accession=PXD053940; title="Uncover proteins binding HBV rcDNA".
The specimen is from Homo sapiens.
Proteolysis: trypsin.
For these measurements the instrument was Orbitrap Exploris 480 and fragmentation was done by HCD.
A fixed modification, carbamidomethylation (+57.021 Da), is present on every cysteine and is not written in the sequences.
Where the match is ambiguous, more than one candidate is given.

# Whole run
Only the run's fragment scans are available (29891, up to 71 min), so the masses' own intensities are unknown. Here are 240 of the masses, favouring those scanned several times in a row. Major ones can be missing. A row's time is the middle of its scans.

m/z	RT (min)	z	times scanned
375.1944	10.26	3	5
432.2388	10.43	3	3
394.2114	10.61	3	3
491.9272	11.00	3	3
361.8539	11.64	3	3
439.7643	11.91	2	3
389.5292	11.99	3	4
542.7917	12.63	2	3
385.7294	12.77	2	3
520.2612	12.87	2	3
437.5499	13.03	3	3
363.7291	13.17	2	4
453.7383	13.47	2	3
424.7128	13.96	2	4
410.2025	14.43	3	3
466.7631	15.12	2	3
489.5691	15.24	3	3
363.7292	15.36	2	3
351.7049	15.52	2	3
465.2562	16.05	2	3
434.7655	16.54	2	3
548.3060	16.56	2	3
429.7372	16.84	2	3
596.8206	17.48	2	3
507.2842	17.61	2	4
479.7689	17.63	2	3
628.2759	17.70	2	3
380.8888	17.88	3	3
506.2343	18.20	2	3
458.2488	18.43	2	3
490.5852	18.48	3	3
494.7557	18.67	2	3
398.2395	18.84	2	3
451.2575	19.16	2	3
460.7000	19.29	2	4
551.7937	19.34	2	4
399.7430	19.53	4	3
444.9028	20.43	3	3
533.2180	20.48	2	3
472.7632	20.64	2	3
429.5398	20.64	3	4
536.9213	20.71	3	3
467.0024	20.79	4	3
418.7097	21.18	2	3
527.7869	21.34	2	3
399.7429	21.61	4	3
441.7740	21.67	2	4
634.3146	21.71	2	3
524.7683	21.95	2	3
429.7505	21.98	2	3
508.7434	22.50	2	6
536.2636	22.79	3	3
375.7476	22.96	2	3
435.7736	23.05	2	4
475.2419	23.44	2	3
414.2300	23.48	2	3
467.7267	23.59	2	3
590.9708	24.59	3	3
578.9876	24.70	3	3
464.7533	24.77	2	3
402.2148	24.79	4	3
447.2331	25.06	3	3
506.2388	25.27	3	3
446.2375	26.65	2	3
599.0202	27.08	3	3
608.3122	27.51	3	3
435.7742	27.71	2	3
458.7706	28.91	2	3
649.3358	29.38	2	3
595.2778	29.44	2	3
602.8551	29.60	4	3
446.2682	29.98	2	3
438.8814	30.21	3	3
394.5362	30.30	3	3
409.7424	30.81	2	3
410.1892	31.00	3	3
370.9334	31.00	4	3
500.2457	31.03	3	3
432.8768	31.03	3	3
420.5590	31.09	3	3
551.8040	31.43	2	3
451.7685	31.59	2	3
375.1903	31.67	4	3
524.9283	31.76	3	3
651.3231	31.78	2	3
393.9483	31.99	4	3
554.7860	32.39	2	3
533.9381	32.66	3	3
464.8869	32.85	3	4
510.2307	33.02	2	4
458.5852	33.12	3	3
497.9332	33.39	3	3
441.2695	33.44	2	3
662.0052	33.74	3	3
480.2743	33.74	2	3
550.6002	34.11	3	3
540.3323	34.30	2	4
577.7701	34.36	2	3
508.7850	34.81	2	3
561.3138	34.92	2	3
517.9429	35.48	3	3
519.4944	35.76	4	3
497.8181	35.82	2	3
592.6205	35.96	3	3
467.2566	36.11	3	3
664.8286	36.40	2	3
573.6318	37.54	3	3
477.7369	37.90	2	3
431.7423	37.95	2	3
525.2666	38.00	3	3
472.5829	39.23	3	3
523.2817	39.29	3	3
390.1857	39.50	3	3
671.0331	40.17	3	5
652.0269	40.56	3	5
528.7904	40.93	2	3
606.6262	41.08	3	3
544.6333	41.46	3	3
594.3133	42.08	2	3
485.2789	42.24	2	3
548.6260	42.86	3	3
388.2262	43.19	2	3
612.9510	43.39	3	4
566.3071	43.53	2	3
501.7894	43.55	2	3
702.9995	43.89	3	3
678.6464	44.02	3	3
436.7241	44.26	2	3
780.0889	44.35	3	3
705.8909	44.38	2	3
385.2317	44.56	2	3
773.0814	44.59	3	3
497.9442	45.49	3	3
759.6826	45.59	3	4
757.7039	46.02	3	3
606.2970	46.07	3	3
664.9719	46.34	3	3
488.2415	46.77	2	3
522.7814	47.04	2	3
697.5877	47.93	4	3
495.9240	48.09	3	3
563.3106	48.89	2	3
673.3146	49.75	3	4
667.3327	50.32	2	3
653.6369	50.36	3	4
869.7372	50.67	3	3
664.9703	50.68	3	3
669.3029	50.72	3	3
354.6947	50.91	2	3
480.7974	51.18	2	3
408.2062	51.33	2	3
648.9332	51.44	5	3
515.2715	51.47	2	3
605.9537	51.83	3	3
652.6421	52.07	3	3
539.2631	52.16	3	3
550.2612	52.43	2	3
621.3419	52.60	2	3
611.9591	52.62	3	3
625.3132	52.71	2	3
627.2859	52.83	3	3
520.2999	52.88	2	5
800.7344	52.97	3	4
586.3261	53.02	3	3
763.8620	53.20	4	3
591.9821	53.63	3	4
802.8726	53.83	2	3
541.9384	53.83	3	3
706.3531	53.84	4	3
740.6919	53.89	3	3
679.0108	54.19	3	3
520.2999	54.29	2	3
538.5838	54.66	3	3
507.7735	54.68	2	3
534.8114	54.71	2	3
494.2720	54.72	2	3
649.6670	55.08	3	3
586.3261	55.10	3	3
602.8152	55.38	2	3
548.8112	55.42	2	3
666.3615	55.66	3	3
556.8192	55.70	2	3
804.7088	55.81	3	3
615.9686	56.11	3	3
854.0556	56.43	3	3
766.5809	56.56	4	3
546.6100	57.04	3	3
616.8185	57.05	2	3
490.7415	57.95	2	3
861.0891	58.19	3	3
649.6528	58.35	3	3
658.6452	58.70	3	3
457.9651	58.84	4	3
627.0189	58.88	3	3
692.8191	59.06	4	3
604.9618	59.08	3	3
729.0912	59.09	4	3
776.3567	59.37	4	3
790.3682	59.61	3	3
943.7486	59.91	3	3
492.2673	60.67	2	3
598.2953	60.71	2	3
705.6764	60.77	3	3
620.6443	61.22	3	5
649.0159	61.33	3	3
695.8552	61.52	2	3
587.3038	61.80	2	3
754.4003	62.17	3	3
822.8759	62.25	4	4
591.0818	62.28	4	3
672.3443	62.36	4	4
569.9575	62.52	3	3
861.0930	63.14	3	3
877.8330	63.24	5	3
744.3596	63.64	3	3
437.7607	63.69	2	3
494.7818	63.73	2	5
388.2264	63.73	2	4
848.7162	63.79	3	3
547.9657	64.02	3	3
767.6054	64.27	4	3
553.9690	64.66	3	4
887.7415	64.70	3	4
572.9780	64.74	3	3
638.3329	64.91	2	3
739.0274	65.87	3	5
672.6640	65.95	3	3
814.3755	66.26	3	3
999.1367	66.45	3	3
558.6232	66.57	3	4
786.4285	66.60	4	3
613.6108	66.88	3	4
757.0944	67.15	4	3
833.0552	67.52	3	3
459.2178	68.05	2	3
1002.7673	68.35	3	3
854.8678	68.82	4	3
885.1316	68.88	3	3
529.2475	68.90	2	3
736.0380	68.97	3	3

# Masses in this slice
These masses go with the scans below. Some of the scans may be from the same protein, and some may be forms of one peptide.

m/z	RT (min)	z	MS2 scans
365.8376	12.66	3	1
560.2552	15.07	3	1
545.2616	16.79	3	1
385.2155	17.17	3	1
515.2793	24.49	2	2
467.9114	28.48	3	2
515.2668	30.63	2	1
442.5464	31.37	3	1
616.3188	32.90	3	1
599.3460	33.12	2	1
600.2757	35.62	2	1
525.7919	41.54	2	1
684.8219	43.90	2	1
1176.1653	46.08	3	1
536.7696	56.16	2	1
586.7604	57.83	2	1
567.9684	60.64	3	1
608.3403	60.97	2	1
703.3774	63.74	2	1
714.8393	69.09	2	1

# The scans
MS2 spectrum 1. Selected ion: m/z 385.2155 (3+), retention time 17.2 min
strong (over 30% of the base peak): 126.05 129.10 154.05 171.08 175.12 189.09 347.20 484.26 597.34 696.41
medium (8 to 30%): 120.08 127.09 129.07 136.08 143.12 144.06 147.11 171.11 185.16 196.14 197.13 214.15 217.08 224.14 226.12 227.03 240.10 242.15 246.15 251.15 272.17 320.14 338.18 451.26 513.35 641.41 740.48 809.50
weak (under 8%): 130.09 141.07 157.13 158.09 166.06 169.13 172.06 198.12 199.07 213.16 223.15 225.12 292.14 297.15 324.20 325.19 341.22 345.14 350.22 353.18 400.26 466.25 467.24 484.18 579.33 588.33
Peak identities:
- y1, 175.12
- y2, 246.15
- y3, 347.20
- y4, 484.26
- y5, 597.34
- y6, 696.41
- y7, 809.50
- b2, 217.08
- b3, 345.14
- y1-NH3, 158.09
- y4-H2O, 466.25
- y5-H2O, 579.33
- b2-H2O, 199.07
- a2, 189.09
- internal-LV-CO, 185.16
- internal-LV, 213.16
- internal-QL-CO, 214.15
- internal-LH-CO, 223.15
- internal-QL, 242.15
- internal-LH, 251.15
- internal-QLV, 341.22
- internal-VLH, 350.22
- internal-VLHT, 451.26
Call: SEQLVLHTAR
Certainty: almost certain, 99%

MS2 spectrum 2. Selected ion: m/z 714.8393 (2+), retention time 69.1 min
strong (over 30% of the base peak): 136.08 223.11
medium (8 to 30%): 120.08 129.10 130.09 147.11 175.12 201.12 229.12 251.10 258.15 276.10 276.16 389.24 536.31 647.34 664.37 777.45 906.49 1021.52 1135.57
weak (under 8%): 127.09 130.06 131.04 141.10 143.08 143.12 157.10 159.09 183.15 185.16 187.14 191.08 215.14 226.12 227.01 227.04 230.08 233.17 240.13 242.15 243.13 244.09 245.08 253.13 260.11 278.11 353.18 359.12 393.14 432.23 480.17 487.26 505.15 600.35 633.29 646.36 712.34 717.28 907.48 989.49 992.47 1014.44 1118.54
Peak identities:
- y1, 147.11
- y2, 276.16
- y3, 389.24
- y4, 536.31
- y5, 664.37
- y6, 777.45
- y7, 906.49
- y8, 1021.52
- y9, 1135.57
- b1, 131.04
- y1-H2O, 129.10
- y1-NH3, 130.09
- y2-H2O, 258.15
- y5-H2O, 646.36
- y5-NH3, 647.34
- y9-NH3, 1118.54
- b2-H2O, 276.10
- internal-EL-CO, 215.14
- internal-ND, 230.08
- internal-LQ, 242.15
- internal-EL, 243.13
- internal-DE, 245.08
- internal-YN, 278.11
- internal-NDE, 359.12
- internal-YND, 393.14
- imm(F), 120.08
- imm(Y), 136.08
Call: [Carbamyl]-SYNDELQFLEK
Certainty: highly likely, 85%

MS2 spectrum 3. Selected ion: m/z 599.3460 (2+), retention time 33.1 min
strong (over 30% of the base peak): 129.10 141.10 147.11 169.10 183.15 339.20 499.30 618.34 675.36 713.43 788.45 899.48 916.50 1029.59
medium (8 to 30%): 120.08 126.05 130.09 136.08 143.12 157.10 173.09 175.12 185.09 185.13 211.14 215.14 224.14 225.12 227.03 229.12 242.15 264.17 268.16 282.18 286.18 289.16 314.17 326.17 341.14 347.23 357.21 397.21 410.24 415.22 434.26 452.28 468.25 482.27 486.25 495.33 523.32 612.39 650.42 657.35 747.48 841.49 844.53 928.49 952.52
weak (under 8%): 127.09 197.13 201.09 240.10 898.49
Peak identities:
- y1, 147.11
- y3, 347.23
- y4, 434.26
- y6, 618.34
- y7, 675.36
- y8, 788.45
- y9, 916.50
- y10, 1029.59
- b2, 169.10
- b3, 282.18
- b4, 410.24
- b5, 523.32
- y1-H2O, 129.10
- y1-NH3, 130.09
- y7-H2O, 657.35
- y9-H2O, 898.49
- y9-NH3, 899.48
- b3-H2O, 264.17
- a2, 141.10
- a5, 495.33
- internal-PS-CO, 157.10
- internal-PL-CO, 183.15
- internal-PS, 185.09
- internal-PL, 211.14
- internal-LQ, 242.15
- internal-LGP, 268.16
- internal-PLQ, 339.20
- internal-PLQL, 452.28
Call: APLQLGPSSSIK
Certainty: almost certain, 99%

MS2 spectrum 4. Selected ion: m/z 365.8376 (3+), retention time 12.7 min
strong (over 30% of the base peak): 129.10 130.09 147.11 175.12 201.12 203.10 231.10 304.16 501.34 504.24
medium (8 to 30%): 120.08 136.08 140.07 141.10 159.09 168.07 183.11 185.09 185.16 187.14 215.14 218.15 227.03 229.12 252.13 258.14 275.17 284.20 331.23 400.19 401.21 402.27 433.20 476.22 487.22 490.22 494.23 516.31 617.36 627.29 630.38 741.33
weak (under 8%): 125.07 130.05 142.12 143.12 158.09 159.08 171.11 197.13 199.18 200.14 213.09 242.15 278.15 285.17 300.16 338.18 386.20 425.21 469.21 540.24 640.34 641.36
Peak identities:
- y1, 175.12
- y2, 304.16
- y3, 433.20
- y4, 490.22
- y5, 627.29
- y6, 741.33
- y1-NH3, 158.09
- a2, 141.10
- imm(W), 159.09
Call: APWNHGEER
Certainty: highly likely, 90%

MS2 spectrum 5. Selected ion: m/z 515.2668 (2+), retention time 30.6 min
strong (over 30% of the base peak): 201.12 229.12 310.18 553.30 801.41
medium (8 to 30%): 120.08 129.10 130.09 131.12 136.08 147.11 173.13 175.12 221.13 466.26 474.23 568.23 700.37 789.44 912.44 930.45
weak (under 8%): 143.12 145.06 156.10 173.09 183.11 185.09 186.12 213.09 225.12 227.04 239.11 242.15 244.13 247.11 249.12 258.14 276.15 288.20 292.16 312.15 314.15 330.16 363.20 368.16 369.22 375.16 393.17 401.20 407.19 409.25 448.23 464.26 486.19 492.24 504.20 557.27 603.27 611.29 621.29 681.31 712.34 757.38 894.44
Peak identities:
- y1, 147.11
- y2, 310.18
- y3, 409.25
- y4, 466.26
- y5, 553.30
- y6, 700.37
- y7, 801.41
- y8, 930.45
- b2, 229.12
- b3, 330.16
- b6, 621.29
- y1-H2O, 129.10
- y1-NH3, 130.09
- y2-H2O, 292.16
- y4-NH3 2+, 225.12
- y8-H2O, 912.44
- b3-H2O, 312.15
- b6-H2O, 603.27
- a2, 201.12
- internal-SG, 145.06
- internal-TF-CO, 221.13
- internal-SGV, 244.13
- internal-TF, 249.12
- internal-TFSG, 393.17
- imm(F), 120.08
- imm(Y), 136.08
Call: VETFSGVYK
Certainty: almost certain, 99%

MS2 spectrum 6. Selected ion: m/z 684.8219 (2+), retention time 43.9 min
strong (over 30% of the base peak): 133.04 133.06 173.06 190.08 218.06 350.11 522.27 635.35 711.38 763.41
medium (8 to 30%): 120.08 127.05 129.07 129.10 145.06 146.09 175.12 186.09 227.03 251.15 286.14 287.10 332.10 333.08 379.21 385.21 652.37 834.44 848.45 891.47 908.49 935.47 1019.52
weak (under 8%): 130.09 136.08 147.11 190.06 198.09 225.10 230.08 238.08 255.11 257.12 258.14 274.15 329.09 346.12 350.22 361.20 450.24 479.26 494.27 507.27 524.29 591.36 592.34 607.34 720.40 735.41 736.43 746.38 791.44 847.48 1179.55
Peak identities:
- y1, 175.12
- y5, 711.38
- y6, 848.45
- y7, 935.47
- b1, 173.06
- b2, 287.10
- y9-NH3, 1179.55
- a1, 145.06
- imm(F), 120.08
- imm(Y), 136.08
Call: [Carbamyl]-ENFSHPYYLR
Certainty: highly likely, 90%

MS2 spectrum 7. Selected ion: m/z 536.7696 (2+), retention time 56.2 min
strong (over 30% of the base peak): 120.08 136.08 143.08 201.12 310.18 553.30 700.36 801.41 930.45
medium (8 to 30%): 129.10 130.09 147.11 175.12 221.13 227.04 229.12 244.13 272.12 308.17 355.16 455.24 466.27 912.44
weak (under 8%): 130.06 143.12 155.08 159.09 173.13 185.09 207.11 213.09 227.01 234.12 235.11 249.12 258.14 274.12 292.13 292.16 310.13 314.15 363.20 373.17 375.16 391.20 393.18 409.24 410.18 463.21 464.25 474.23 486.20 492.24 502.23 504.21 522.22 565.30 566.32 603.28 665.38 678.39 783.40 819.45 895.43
Against scan 5, the neutral mass is about 43.01 Da heavier. Shared peaks include scan 5's y1, y2, y3, y4, y5, y6, y7 and y8. Shifted by that mass: scan 5's b2 to 272.12, b3 to 373.17.
Peak identities:
- y1, 147.11
- y2, 310.18
- y3, 409.24
- y4, 466.27
- y5, 553.30
- y6, 700.36
- y7, 801.41
- y8, 930.45
- b1, 143.08
- b2, 272.12
- b3, 373.17
- y1-H2O, 129.10
- y1-NH3, 130.09
- y2-H2O, 292.16
- y7-H2O, 783.40
- y8-H2O, 912.44
- b3-H2O, 355.16
- b4-H2O, 502.23
- a2, 244.13
- internal-FS-CO, 207.11
- internal-TF-CO, 221.13
- internal-FS, 235.11
- internal-TF, 249.12
- internal-FSG-H2O, 274.12
- internal-FSG, 292.13
- internal-FSGV, 391.20
- internal-TFSG, 393.18
- imm(F), 120.08
- imm(Y), 136.08
Call: [Carbamyl]-VETFSGVYK
Certainty: highly likely, 85%

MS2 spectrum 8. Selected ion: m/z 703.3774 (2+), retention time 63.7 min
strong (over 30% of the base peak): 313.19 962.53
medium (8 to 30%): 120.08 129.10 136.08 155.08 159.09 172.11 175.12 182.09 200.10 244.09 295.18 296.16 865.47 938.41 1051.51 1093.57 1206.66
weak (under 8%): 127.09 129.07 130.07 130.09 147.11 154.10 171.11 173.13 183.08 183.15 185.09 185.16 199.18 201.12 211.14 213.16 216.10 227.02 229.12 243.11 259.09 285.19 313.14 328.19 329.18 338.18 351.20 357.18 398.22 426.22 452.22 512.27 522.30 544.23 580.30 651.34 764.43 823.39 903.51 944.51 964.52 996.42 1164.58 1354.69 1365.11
Peak identities:
- y1, 175.12
- y2, 338.18
- y4, 522.30
- y5, 651.34
- y6, 764.43
- y7, 865.47
- y8, 962.53
- y9, 1093.57
- y10, 1206.66
- b2, 200.10
- b3, 313.19
- y8-H2O, 944.51
- b2-H2O, 182.09
- b2-NH3, 183.08
- b3-H2O, 295.18
- b3-NH3, 296.16
- b4-H2O, 426.22
- a2, 172.11
- a3, 285.19
- internal-PTLEA, 512.27
- imm(Y), 136.08
Call: QALMPTLEALYR
Certainty: almost certain, 99%

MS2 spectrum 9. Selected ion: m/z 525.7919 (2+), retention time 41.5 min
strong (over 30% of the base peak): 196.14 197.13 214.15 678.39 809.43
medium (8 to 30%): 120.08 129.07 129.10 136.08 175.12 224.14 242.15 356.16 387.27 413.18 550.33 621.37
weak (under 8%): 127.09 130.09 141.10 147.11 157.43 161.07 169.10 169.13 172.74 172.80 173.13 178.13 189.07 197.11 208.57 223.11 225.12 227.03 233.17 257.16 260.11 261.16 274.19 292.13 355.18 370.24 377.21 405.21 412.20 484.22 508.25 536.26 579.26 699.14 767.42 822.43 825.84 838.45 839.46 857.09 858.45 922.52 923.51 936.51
Peak identities:
- y1, 175.12
- y2, 274.19
- y3, 387.27
- y4, 550.33
- y5, 621.37
- y6, 678.39
- y7, 809.43
- y8, 922.52
- b2, 242.15
- y2-NH3, 257.16
- y3-NH3, 370.24
- b2-H2O, 224.14
- b2-NH3, 225.12
- b3-H2O, 355.18
- b3-NH3, 356.16
- b4-H2O, 412.20
- b4-NH3, 413.18
- b5-NH3, 484.22
- b8-H2O, 858.45
- a2, 214.15
- internal-GA, 129.07
- internal-MG-CO, 161.07
- internal-MG, 189.07
- internal-MGA, 260.11
- internal-GAY, 292.13
- internal-GAYL, 405.21
- imm(Y), 136.08
Call: QIMGAYLVR
Certainty: almost certain, 99%

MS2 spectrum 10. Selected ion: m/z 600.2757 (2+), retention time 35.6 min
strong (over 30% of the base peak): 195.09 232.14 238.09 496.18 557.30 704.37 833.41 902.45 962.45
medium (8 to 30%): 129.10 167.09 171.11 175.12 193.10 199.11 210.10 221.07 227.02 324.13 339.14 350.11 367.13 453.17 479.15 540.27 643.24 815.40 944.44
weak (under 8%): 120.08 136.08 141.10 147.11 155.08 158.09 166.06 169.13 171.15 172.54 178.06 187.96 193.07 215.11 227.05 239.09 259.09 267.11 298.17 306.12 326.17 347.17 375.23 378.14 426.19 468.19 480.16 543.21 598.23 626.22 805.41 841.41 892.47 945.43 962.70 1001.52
Peak identities:
- y1, 175.12
- y2, 232.14
- y3, 347.17
- y5, 557.30
- y6, 704.37
- y7, 833.41
- y8, 962.45
- b2, 238.09
- b3, 367.13
- b4, 496.18
- b5, 643.24
- y1-NH3, 158.09
- y2-NH3, 215.11
- y5-NH3, 540.27
- y7-H2O, 815.40
- y8-H2O, 944.44
- y8-NH3, 945.43
- a2, 210.10
- a3, 339.14
- internal-EE, 259.09
- internal-HE, 267.11
- internal-PLD, 326.17
- imm(F), 120.08
Call: [Carbamyl]-GHEEFPLDGR
Certainty: highly likely, 85%

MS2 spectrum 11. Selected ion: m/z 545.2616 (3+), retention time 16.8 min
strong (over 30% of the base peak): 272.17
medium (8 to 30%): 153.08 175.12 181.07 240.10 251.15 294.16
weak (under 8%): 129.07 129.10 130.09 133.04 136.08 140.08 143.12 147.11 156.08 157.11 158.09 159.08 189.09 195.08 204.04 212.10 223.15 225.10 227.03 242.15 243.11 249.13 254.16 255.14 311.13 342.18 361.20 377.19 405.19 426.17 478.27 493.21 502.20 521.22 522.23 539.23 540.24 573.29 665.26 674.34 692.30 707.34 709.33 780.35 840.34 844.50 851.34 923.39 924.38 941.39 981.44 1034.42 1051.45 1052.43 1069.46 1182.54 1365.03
Peak identities:
- y1, 175.12
- y2, 272.17
- y5, 573.29
- y6, 674.34
- b1, 181.07
- b2, 294.16
- b6, 709.33
- y1-H2O, 157.11
- y1-NH3, 158.09
- y2-H2O, 254.16
- y2-NH3, 255.14
- b3-NH3, 405.19
- b6-NH3, 692.30
- b9-H2O 2+, 522.23
- a1, 153.08
- internal-TG, 159.08
- internal-TS, 189.09
- internal-LQ, 242.15
Call: [Carbamyl]-HLQTGENHTSVDPR
Certainty: highly likely, 85%

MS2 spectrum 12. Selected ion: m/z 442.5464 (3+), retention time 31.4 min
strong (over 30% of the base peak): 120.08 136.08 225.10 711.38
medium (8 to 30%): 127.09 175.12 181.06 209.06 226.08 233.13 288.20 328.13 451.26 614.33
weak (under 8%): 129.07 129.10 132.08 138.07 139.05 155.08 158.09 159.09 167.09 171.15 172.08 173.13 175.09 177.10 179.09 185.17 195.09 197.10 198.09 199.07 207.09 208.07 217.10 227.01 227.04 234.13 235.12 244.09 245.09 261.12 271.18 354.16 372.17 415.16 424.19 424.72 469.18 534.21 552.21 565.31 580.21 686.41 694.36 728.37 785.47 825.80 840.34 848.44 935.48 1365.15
Against scan 6, the neutral mass is about 43.01 Da lighter. The peaks in common include scan 6's y1, y5, y6 and y7. Shifted by that mass: that scan's b2 to 244.09.
Peak identities:
- y1, 175.12
- y2, 288.20
- y3, 451.26
- y4, 614.33
- y5, 711.38
- y6, 848.44
- y6 2+, 424.72
- y7, 935.48
- b2, 244.09
- y1-NH3, 158.09
- y2-NH3, 271.18
- y5-NH3, 694.36
- b2-H2O, 226.08
- internal-SH-CO, 197.10
- internal-SH-H2O, 207.09
- internal-SH, 225.10
- internal-PY-CO, 233.13
- internal-HP, 235.12
- internal-PY, 261.12
- internal-FSH-H2O, 354.16
- internal-FSH, 372.17
- internal-PYY, 424.19
- imm(F), 120.08
- imm(Y), 136.08
Call: ENFSHPYYLR
Certainty: almost certain, 99%

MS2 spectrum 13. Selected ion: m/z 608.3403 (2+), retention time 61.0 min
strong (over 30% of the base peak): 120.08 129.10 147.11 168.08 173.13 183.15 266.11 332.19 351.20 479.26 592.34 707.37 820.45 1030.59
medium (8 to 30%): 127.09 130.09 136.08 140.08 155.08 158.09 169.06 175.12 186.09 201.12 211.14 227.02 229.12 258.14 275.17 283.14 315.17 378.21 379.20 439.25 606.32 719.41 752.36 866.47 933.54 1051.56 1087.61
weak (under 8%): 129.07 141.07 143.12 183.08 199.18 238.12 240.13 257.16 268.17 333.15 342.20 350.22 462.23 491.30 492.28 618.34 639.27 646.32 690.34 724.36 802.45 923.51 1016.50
Peak identities:
- y1, 147.11
- y2, 275.17
- y3, 332.19
- y4, 479.26
- y5, 592.34
- y6, 707.37
- y7, 820.45
- y8, 933.54
- y9, 1030.59
- y10, 1087.61
- b2, 186.09
- b3, 283.14
- y1-H2O, 129.10
- y1-NH3, 130.09
- y2-H2O, 257.16
- y2-NH3, 258.14
- y3-NH3, 315.17
- y4-NH3, 462.23
- y6-NH3, 690.34
- b2-H2O, 168.08
- b2-NH3, 169.06
- b3-NH3, 266.11
- b4-H2O, 378.21
- b4-NH3, 379.20
- b5-H2O, 491.30
- b5-NH3, 492.28
- b6-H2O, 606.32
- b7-H2O, 719.41
- b8-H2O, 866.47
- b9-H2O, 923.51
- b10-H2O, 1051.56
- a2, 158.09
- internal-GP-CO, 127.09
- internal-GP, 155.08
- internal-PL-CO, 183.15
- internal-LD-CO, 201.12
- internal-PL, 211.14
- internal-LD, 229.12
- internal-GPL, 268.17
- internal-FGQ, 333.15
- internal-LLD, 342.20
- internal-PLLD, 439.25
- imm(F), 120.08
Call: QGPLLDLFGQK
Certainty: almost certain, 99%

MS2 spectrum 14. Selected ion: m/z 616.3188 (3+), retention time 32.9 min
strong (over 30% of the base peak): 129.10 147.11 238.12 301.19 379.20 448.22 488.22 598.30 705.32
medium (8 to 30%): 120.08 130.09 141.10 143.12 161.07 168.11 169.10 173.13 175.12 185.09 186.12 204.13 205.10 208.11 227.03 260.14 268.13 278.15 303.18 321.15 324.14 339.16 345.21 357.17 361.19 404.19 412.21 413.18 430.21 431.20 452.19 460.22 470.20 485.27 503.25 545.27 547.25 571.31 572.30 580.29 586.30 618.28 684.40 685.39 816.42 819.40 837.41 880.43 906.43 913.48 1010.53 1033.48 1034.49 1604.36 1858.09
Peak identities:
- y1, 147.11
- y2, 204.13
- y3, 301.19
- y5, 485.27
- y6, 572.30
- y7, 685.39
- y8, 816.42
- y9, 913.48
- y10, 1010.53
- b9, 837.41
- y1-H2O, 129.10
- y1-NH3, 130.09
- y2-H2O, 186.12
- b9-H2O, 819.40
- a2, 143.12
- internal-PSPG, 339.16
- internal-SPPM, 413.18
Call: LGINGAHSSPPMLSPSPGK
Certainty: almost certain, 99%

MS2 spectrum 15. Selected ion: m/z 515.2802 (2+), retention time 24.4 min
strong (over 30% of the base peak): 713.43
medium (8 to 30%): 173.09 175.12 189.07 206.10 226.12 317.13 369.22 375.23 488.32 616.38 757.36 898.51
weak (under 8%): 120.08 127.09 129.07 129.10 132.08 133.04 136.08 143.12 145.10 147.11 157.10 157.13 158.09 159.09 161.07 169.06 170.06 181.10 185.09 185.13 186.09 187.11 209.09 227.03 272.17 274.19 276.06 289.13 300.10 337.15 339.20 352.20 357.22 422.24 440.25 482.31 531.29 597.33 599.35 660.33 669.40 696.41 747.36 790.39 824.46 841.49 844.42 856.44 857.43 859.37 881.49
Peak identities:
- y1, 175.12
- y2, 274.19
- y3, 375.23
- y4, 488.32
- y5, 616.38
- y6, 713.43
- y6 2+, 357.22
- y7, 841.49
- y8, 898.51
- b2, 189.07
- b3, 317.13
- y1-NH3, 158.09
- y5-NH3, 599.35
- y7-NH3, 824.46
- y8-NH3, 881.49
- b3-NH3, 300.10
- a2, 161.07
- a3, 289.13
- internal-GQ, 186.09
- internal-QP, 226.12
- internal-PQI, 339.20
- internal-PQIT, 440.25
Call: MGQPQITVR
Certainty: almost certain, 99%
Another precursor seems to contribute: TAVCDIPPR (2+), giving b2 173.09, y2 272.17, y3 369.22, y4 482.31, y5 597.33, y6 757.36

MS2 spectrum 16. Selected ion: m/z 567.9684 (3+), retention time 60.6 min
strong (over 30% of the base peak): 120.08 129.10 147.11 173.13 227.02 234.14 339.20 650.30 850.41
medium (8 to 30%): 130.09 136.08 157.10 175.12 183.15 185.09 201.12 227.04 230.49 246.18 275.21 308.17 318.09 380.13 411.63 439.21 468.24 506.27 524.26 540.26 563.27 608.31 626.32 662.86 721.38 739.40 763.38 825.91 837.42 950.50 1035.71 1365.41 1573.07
Peak identities:
- y1, 147.11
- y2, 234.14
- y5, 563.27
- y6, 650.30
- y7, 763.38
- y8, 850.41
- b6, 626.32
- b7, 739.40
- y1-H2O, 129.10
- y1-NH3, 130.09
- b6-H2O, 608.31
- b7-H2O, 721.38
- internal-SDD, 318.09
- internal-PIQ, 339.20
- internal-PIQE, 468.24
Call: APIQESLLSLSDDVSK
Certainty: almost certain, 99%

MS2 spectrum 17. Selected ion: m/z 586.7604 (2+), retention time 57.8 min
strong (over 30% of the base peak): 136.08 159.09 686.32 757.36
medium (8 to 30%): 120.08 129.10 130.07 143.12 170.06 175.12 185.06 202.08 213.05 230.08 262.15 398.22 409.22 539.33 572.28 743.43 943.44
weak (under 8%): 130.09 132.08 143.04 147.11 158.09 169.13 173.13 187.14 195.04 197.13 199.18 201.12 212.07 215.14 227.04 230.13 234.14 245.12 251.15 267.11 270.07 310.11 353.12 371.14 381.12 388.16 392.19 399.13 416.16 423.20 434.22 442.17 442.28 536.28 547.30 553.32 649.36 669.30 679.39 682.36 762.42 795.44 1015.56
Peak identities:
- y1, 175.12
- y2, 262.15
- y3, 409.22
- y4, 572.28
- y5, 686.32
- y6, 757.36
- y7, 943.44
- b2, 230.08
- b3, 416.16
- y1-NH3, 158.09
- y2-NH3, 245.12
- y3-NH3, 392.19
- y5-NH3, 669.30
- b2-H2O, 212.07
- b2-NH3, 213.05
- b3-NH3, 399.13
- a2, 202.08
- a3, 388.16
- imm(F), 120.08
- imm(Y), 136.08
- imm(W), 159.09
Call: DNWANYFSR
Certainty: almost certain, 99%

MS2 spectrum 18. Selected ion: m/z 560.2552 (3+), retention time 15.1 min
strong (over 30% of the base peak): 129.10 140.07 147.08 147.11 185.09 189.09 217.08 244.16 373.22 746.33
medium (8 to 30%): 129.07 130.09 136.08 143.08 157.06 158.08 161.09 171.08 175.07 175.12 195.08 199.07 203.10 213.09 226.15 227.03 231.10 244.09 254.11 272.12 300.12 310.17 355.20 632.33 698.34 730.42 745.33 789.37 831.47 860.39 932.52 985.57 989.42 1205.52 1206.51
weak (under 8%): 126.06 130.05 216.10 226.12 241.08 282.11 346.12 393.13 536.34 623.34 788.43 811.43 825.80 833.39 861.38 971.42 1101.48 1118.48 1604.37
Peak identities:
- y1, 147.11
- y2, 244.16
- y5, 632.33
- y6, 788.43
- b2, 231.10
- y1-H2O, 129.10
- y1-NH3, 130.09
- y2-H2O, 226.15
- y3-NH3, 355.20
- b2-H2O, 213.09
- b3-H2O, 300.12
- a2, 203.10
- internal-SEE, 346.12
- imm(Y), 136.08
Call: ETSEEAEDRPYQPK
Certainty: highly likely, 90%

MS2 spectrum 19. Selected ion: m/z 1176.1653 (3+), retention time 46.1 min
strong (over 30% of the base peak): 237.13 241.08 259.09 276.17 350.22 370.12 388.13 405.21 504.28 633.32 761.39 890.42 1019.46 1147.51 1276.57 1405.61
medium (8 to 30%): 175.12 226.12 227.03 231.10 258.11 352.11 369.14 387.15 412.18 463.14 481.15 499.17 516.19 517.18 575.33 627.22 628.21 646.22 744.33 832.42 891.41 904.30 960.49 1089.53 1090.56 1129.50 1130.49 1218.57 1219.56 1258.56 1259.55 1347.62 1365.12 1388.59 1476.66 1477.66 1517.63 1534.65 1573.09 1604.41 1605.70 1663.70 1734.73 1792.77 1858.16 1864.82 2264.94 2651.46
Peak identities:
- y1, 175.12
- y2, 276.17
- y3, 405.21
- y4, 504.28
- y5, 633.32
- y7, 890.42
- y8, 1019.46
- y9, 1147.51
- y10, 1276.57
- y11, 1405.61
- y12, 1534.65
- y13, 1663.70
- b2, 237.13
- b3, 350.22
- b5, 575.33
- b7, 761.39
- b8, 832.42
- b9, 960.49
- b10, 1089.53
- b11, 1218.57
- b12, 1347.62
- b13, 1476.66
- b14, 1605.70
- b15, 1734.73
- y9-H2O, 1129.50
- y9-NH3, 1130.49
- y10-H2O, 1258.56
- y10-NH3, 1259.55
- y11-NH3, 1388.59
- y12-NH3, 1517.63
- internal-PQ, 226.12
- internal-ET, 231.10
- internal-EE-H2O, 241.08
- internal-QE, 258.11
- internal-EE, 259.09
- internal-QEE-H2O, 369.14
- internal-EEE-H2O, 370.12
- internal-QEE, 387.15
- internal-EEE, 388.13
- internal-PQGE, 412.18
- internal-QEEE, 516.19
- internal-EEEE, 517.18
- b13 iso1, 1477.66
Call: VHIPQGEAQEEEEEEEEEEEQEEQEVETR
Certainty: almost certain, 99%

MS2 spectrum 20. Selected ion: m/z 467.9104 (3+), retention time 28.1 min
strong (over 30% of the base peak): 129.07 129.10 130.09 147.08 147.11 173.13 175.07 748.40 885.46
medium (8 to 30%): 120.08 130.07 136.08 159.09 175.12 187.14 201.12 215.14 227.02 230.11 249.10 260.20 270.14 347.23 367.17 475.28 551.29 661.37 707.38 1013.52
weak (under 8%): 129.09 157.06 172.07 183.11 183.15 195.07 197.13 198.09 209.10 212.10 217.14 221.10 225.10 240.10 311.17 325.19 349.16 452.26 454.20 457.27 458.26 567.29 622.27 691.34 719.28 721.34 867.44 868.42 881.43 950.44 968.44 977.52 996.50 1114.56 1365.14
Peak identities:
- y1, 147.11
- y2, 260.20
- y3, 347.23
- y4, 475.28
- y5, 661.37
- y6, 748.40
- y7, 885.46
- y8, 1013.52
- y9, 1114.56
- b2, 175.07
- y1-H2O, 129.10
- y1-NH3, 130.09
- y4-H2O, 457.27
- y4-NH3, 458.26
- y7-H2O, 867.44
- y7-NH3, 868.42
- b2-H2O, 157.06
- b3-H2O, 270.14
- a2, 147.08
- internal-SL-CO, 173.13
- internal-SL-H2O, 183.11
- internal-LT-CO, 187.14
- internal-LT-H2O, 197.13
- internal-SL, 201.12
- internal-TQ-H2O, 212.10
- internal-LT, 215.14
- internal-HS, 225.10
- internal-TQ, 230.11
- internal-TQH-H2O, 349.16
- internal-TQH, 367.17
- internal-TQHS, 454.20
- imm(W), 159.09
Call: SSLTQHSWQSLK
Certainty: almost certain, 99%

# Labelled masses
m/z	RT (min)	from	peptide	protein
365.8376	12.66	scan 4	APWNHGEER	YLPM1
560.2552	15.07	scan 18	ETSEEAEDRPYQPK	MYO15B
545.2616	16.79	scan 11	[Carbamyl]-HLQTGENHTSVDPR	PRPF6
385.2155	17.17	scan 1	SEQLVLHTAR	MYO15B
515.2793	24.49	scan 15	MGQPQITVR	MYO15B
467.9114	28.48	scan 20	SSLTQHSWQSLK	TERF2IP
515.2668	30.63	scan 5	VETFSGVYK	RPS7
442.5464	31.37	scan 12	ENFSHPYYLR	MYO15B
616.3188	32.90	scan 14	LGINGAHSSPPMLSPSPGK	MYO15B
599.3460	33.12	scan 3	APLQLGPSSSIK	MYO15B
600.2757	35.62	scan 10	[Carbamyl]-GHEEFPLDGR	YLPM1
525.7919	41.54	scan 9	QIMGAYLVR	MYO15B
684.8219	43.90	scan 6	[Carbamyl]-ENFSHPYYLR	MYO15B
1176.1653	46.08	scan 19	VHIPQGEAQEEEEEEEEEEEQEEQEVETR	MYO15B
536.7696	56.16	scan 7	[Carbamyl]-VETFSGVYK	RPS7
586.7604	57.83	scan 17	DNWANYFSR	MYO15B
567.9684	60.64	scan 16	APIQESLLSLSDDVSK	MYO15B
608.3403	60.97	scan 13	QGPLLDLFGQK	MYO15B
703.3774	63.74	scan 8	QALMPTLEALYR	EP300 (or a close relative)
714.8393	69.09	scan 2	[Carbamyl]-SYNDELQFLEK	RTCB

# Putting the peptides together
- Scans 1, 3, 6, 9, 12, 13, 14, 15, 16, 17, 18 and 19: 11 peptides of Unconventional myosin-XVB (MYO15B, Q96JP2). These scans cover residues 1593-1601, 2011-2024, 2036-2044, 2052-2080, 2188-2206, 2218-2229, 2232-2242, 2315-2324, 2381-2389, 2455-2464 and 2646-2661 of its 3096 residues.
- Scans 4 and 10: 2 peptides of YLP motif-containing protein 1 (YLPM1, P49750). These scans cover residues 1191-1209 of its 2146 residues.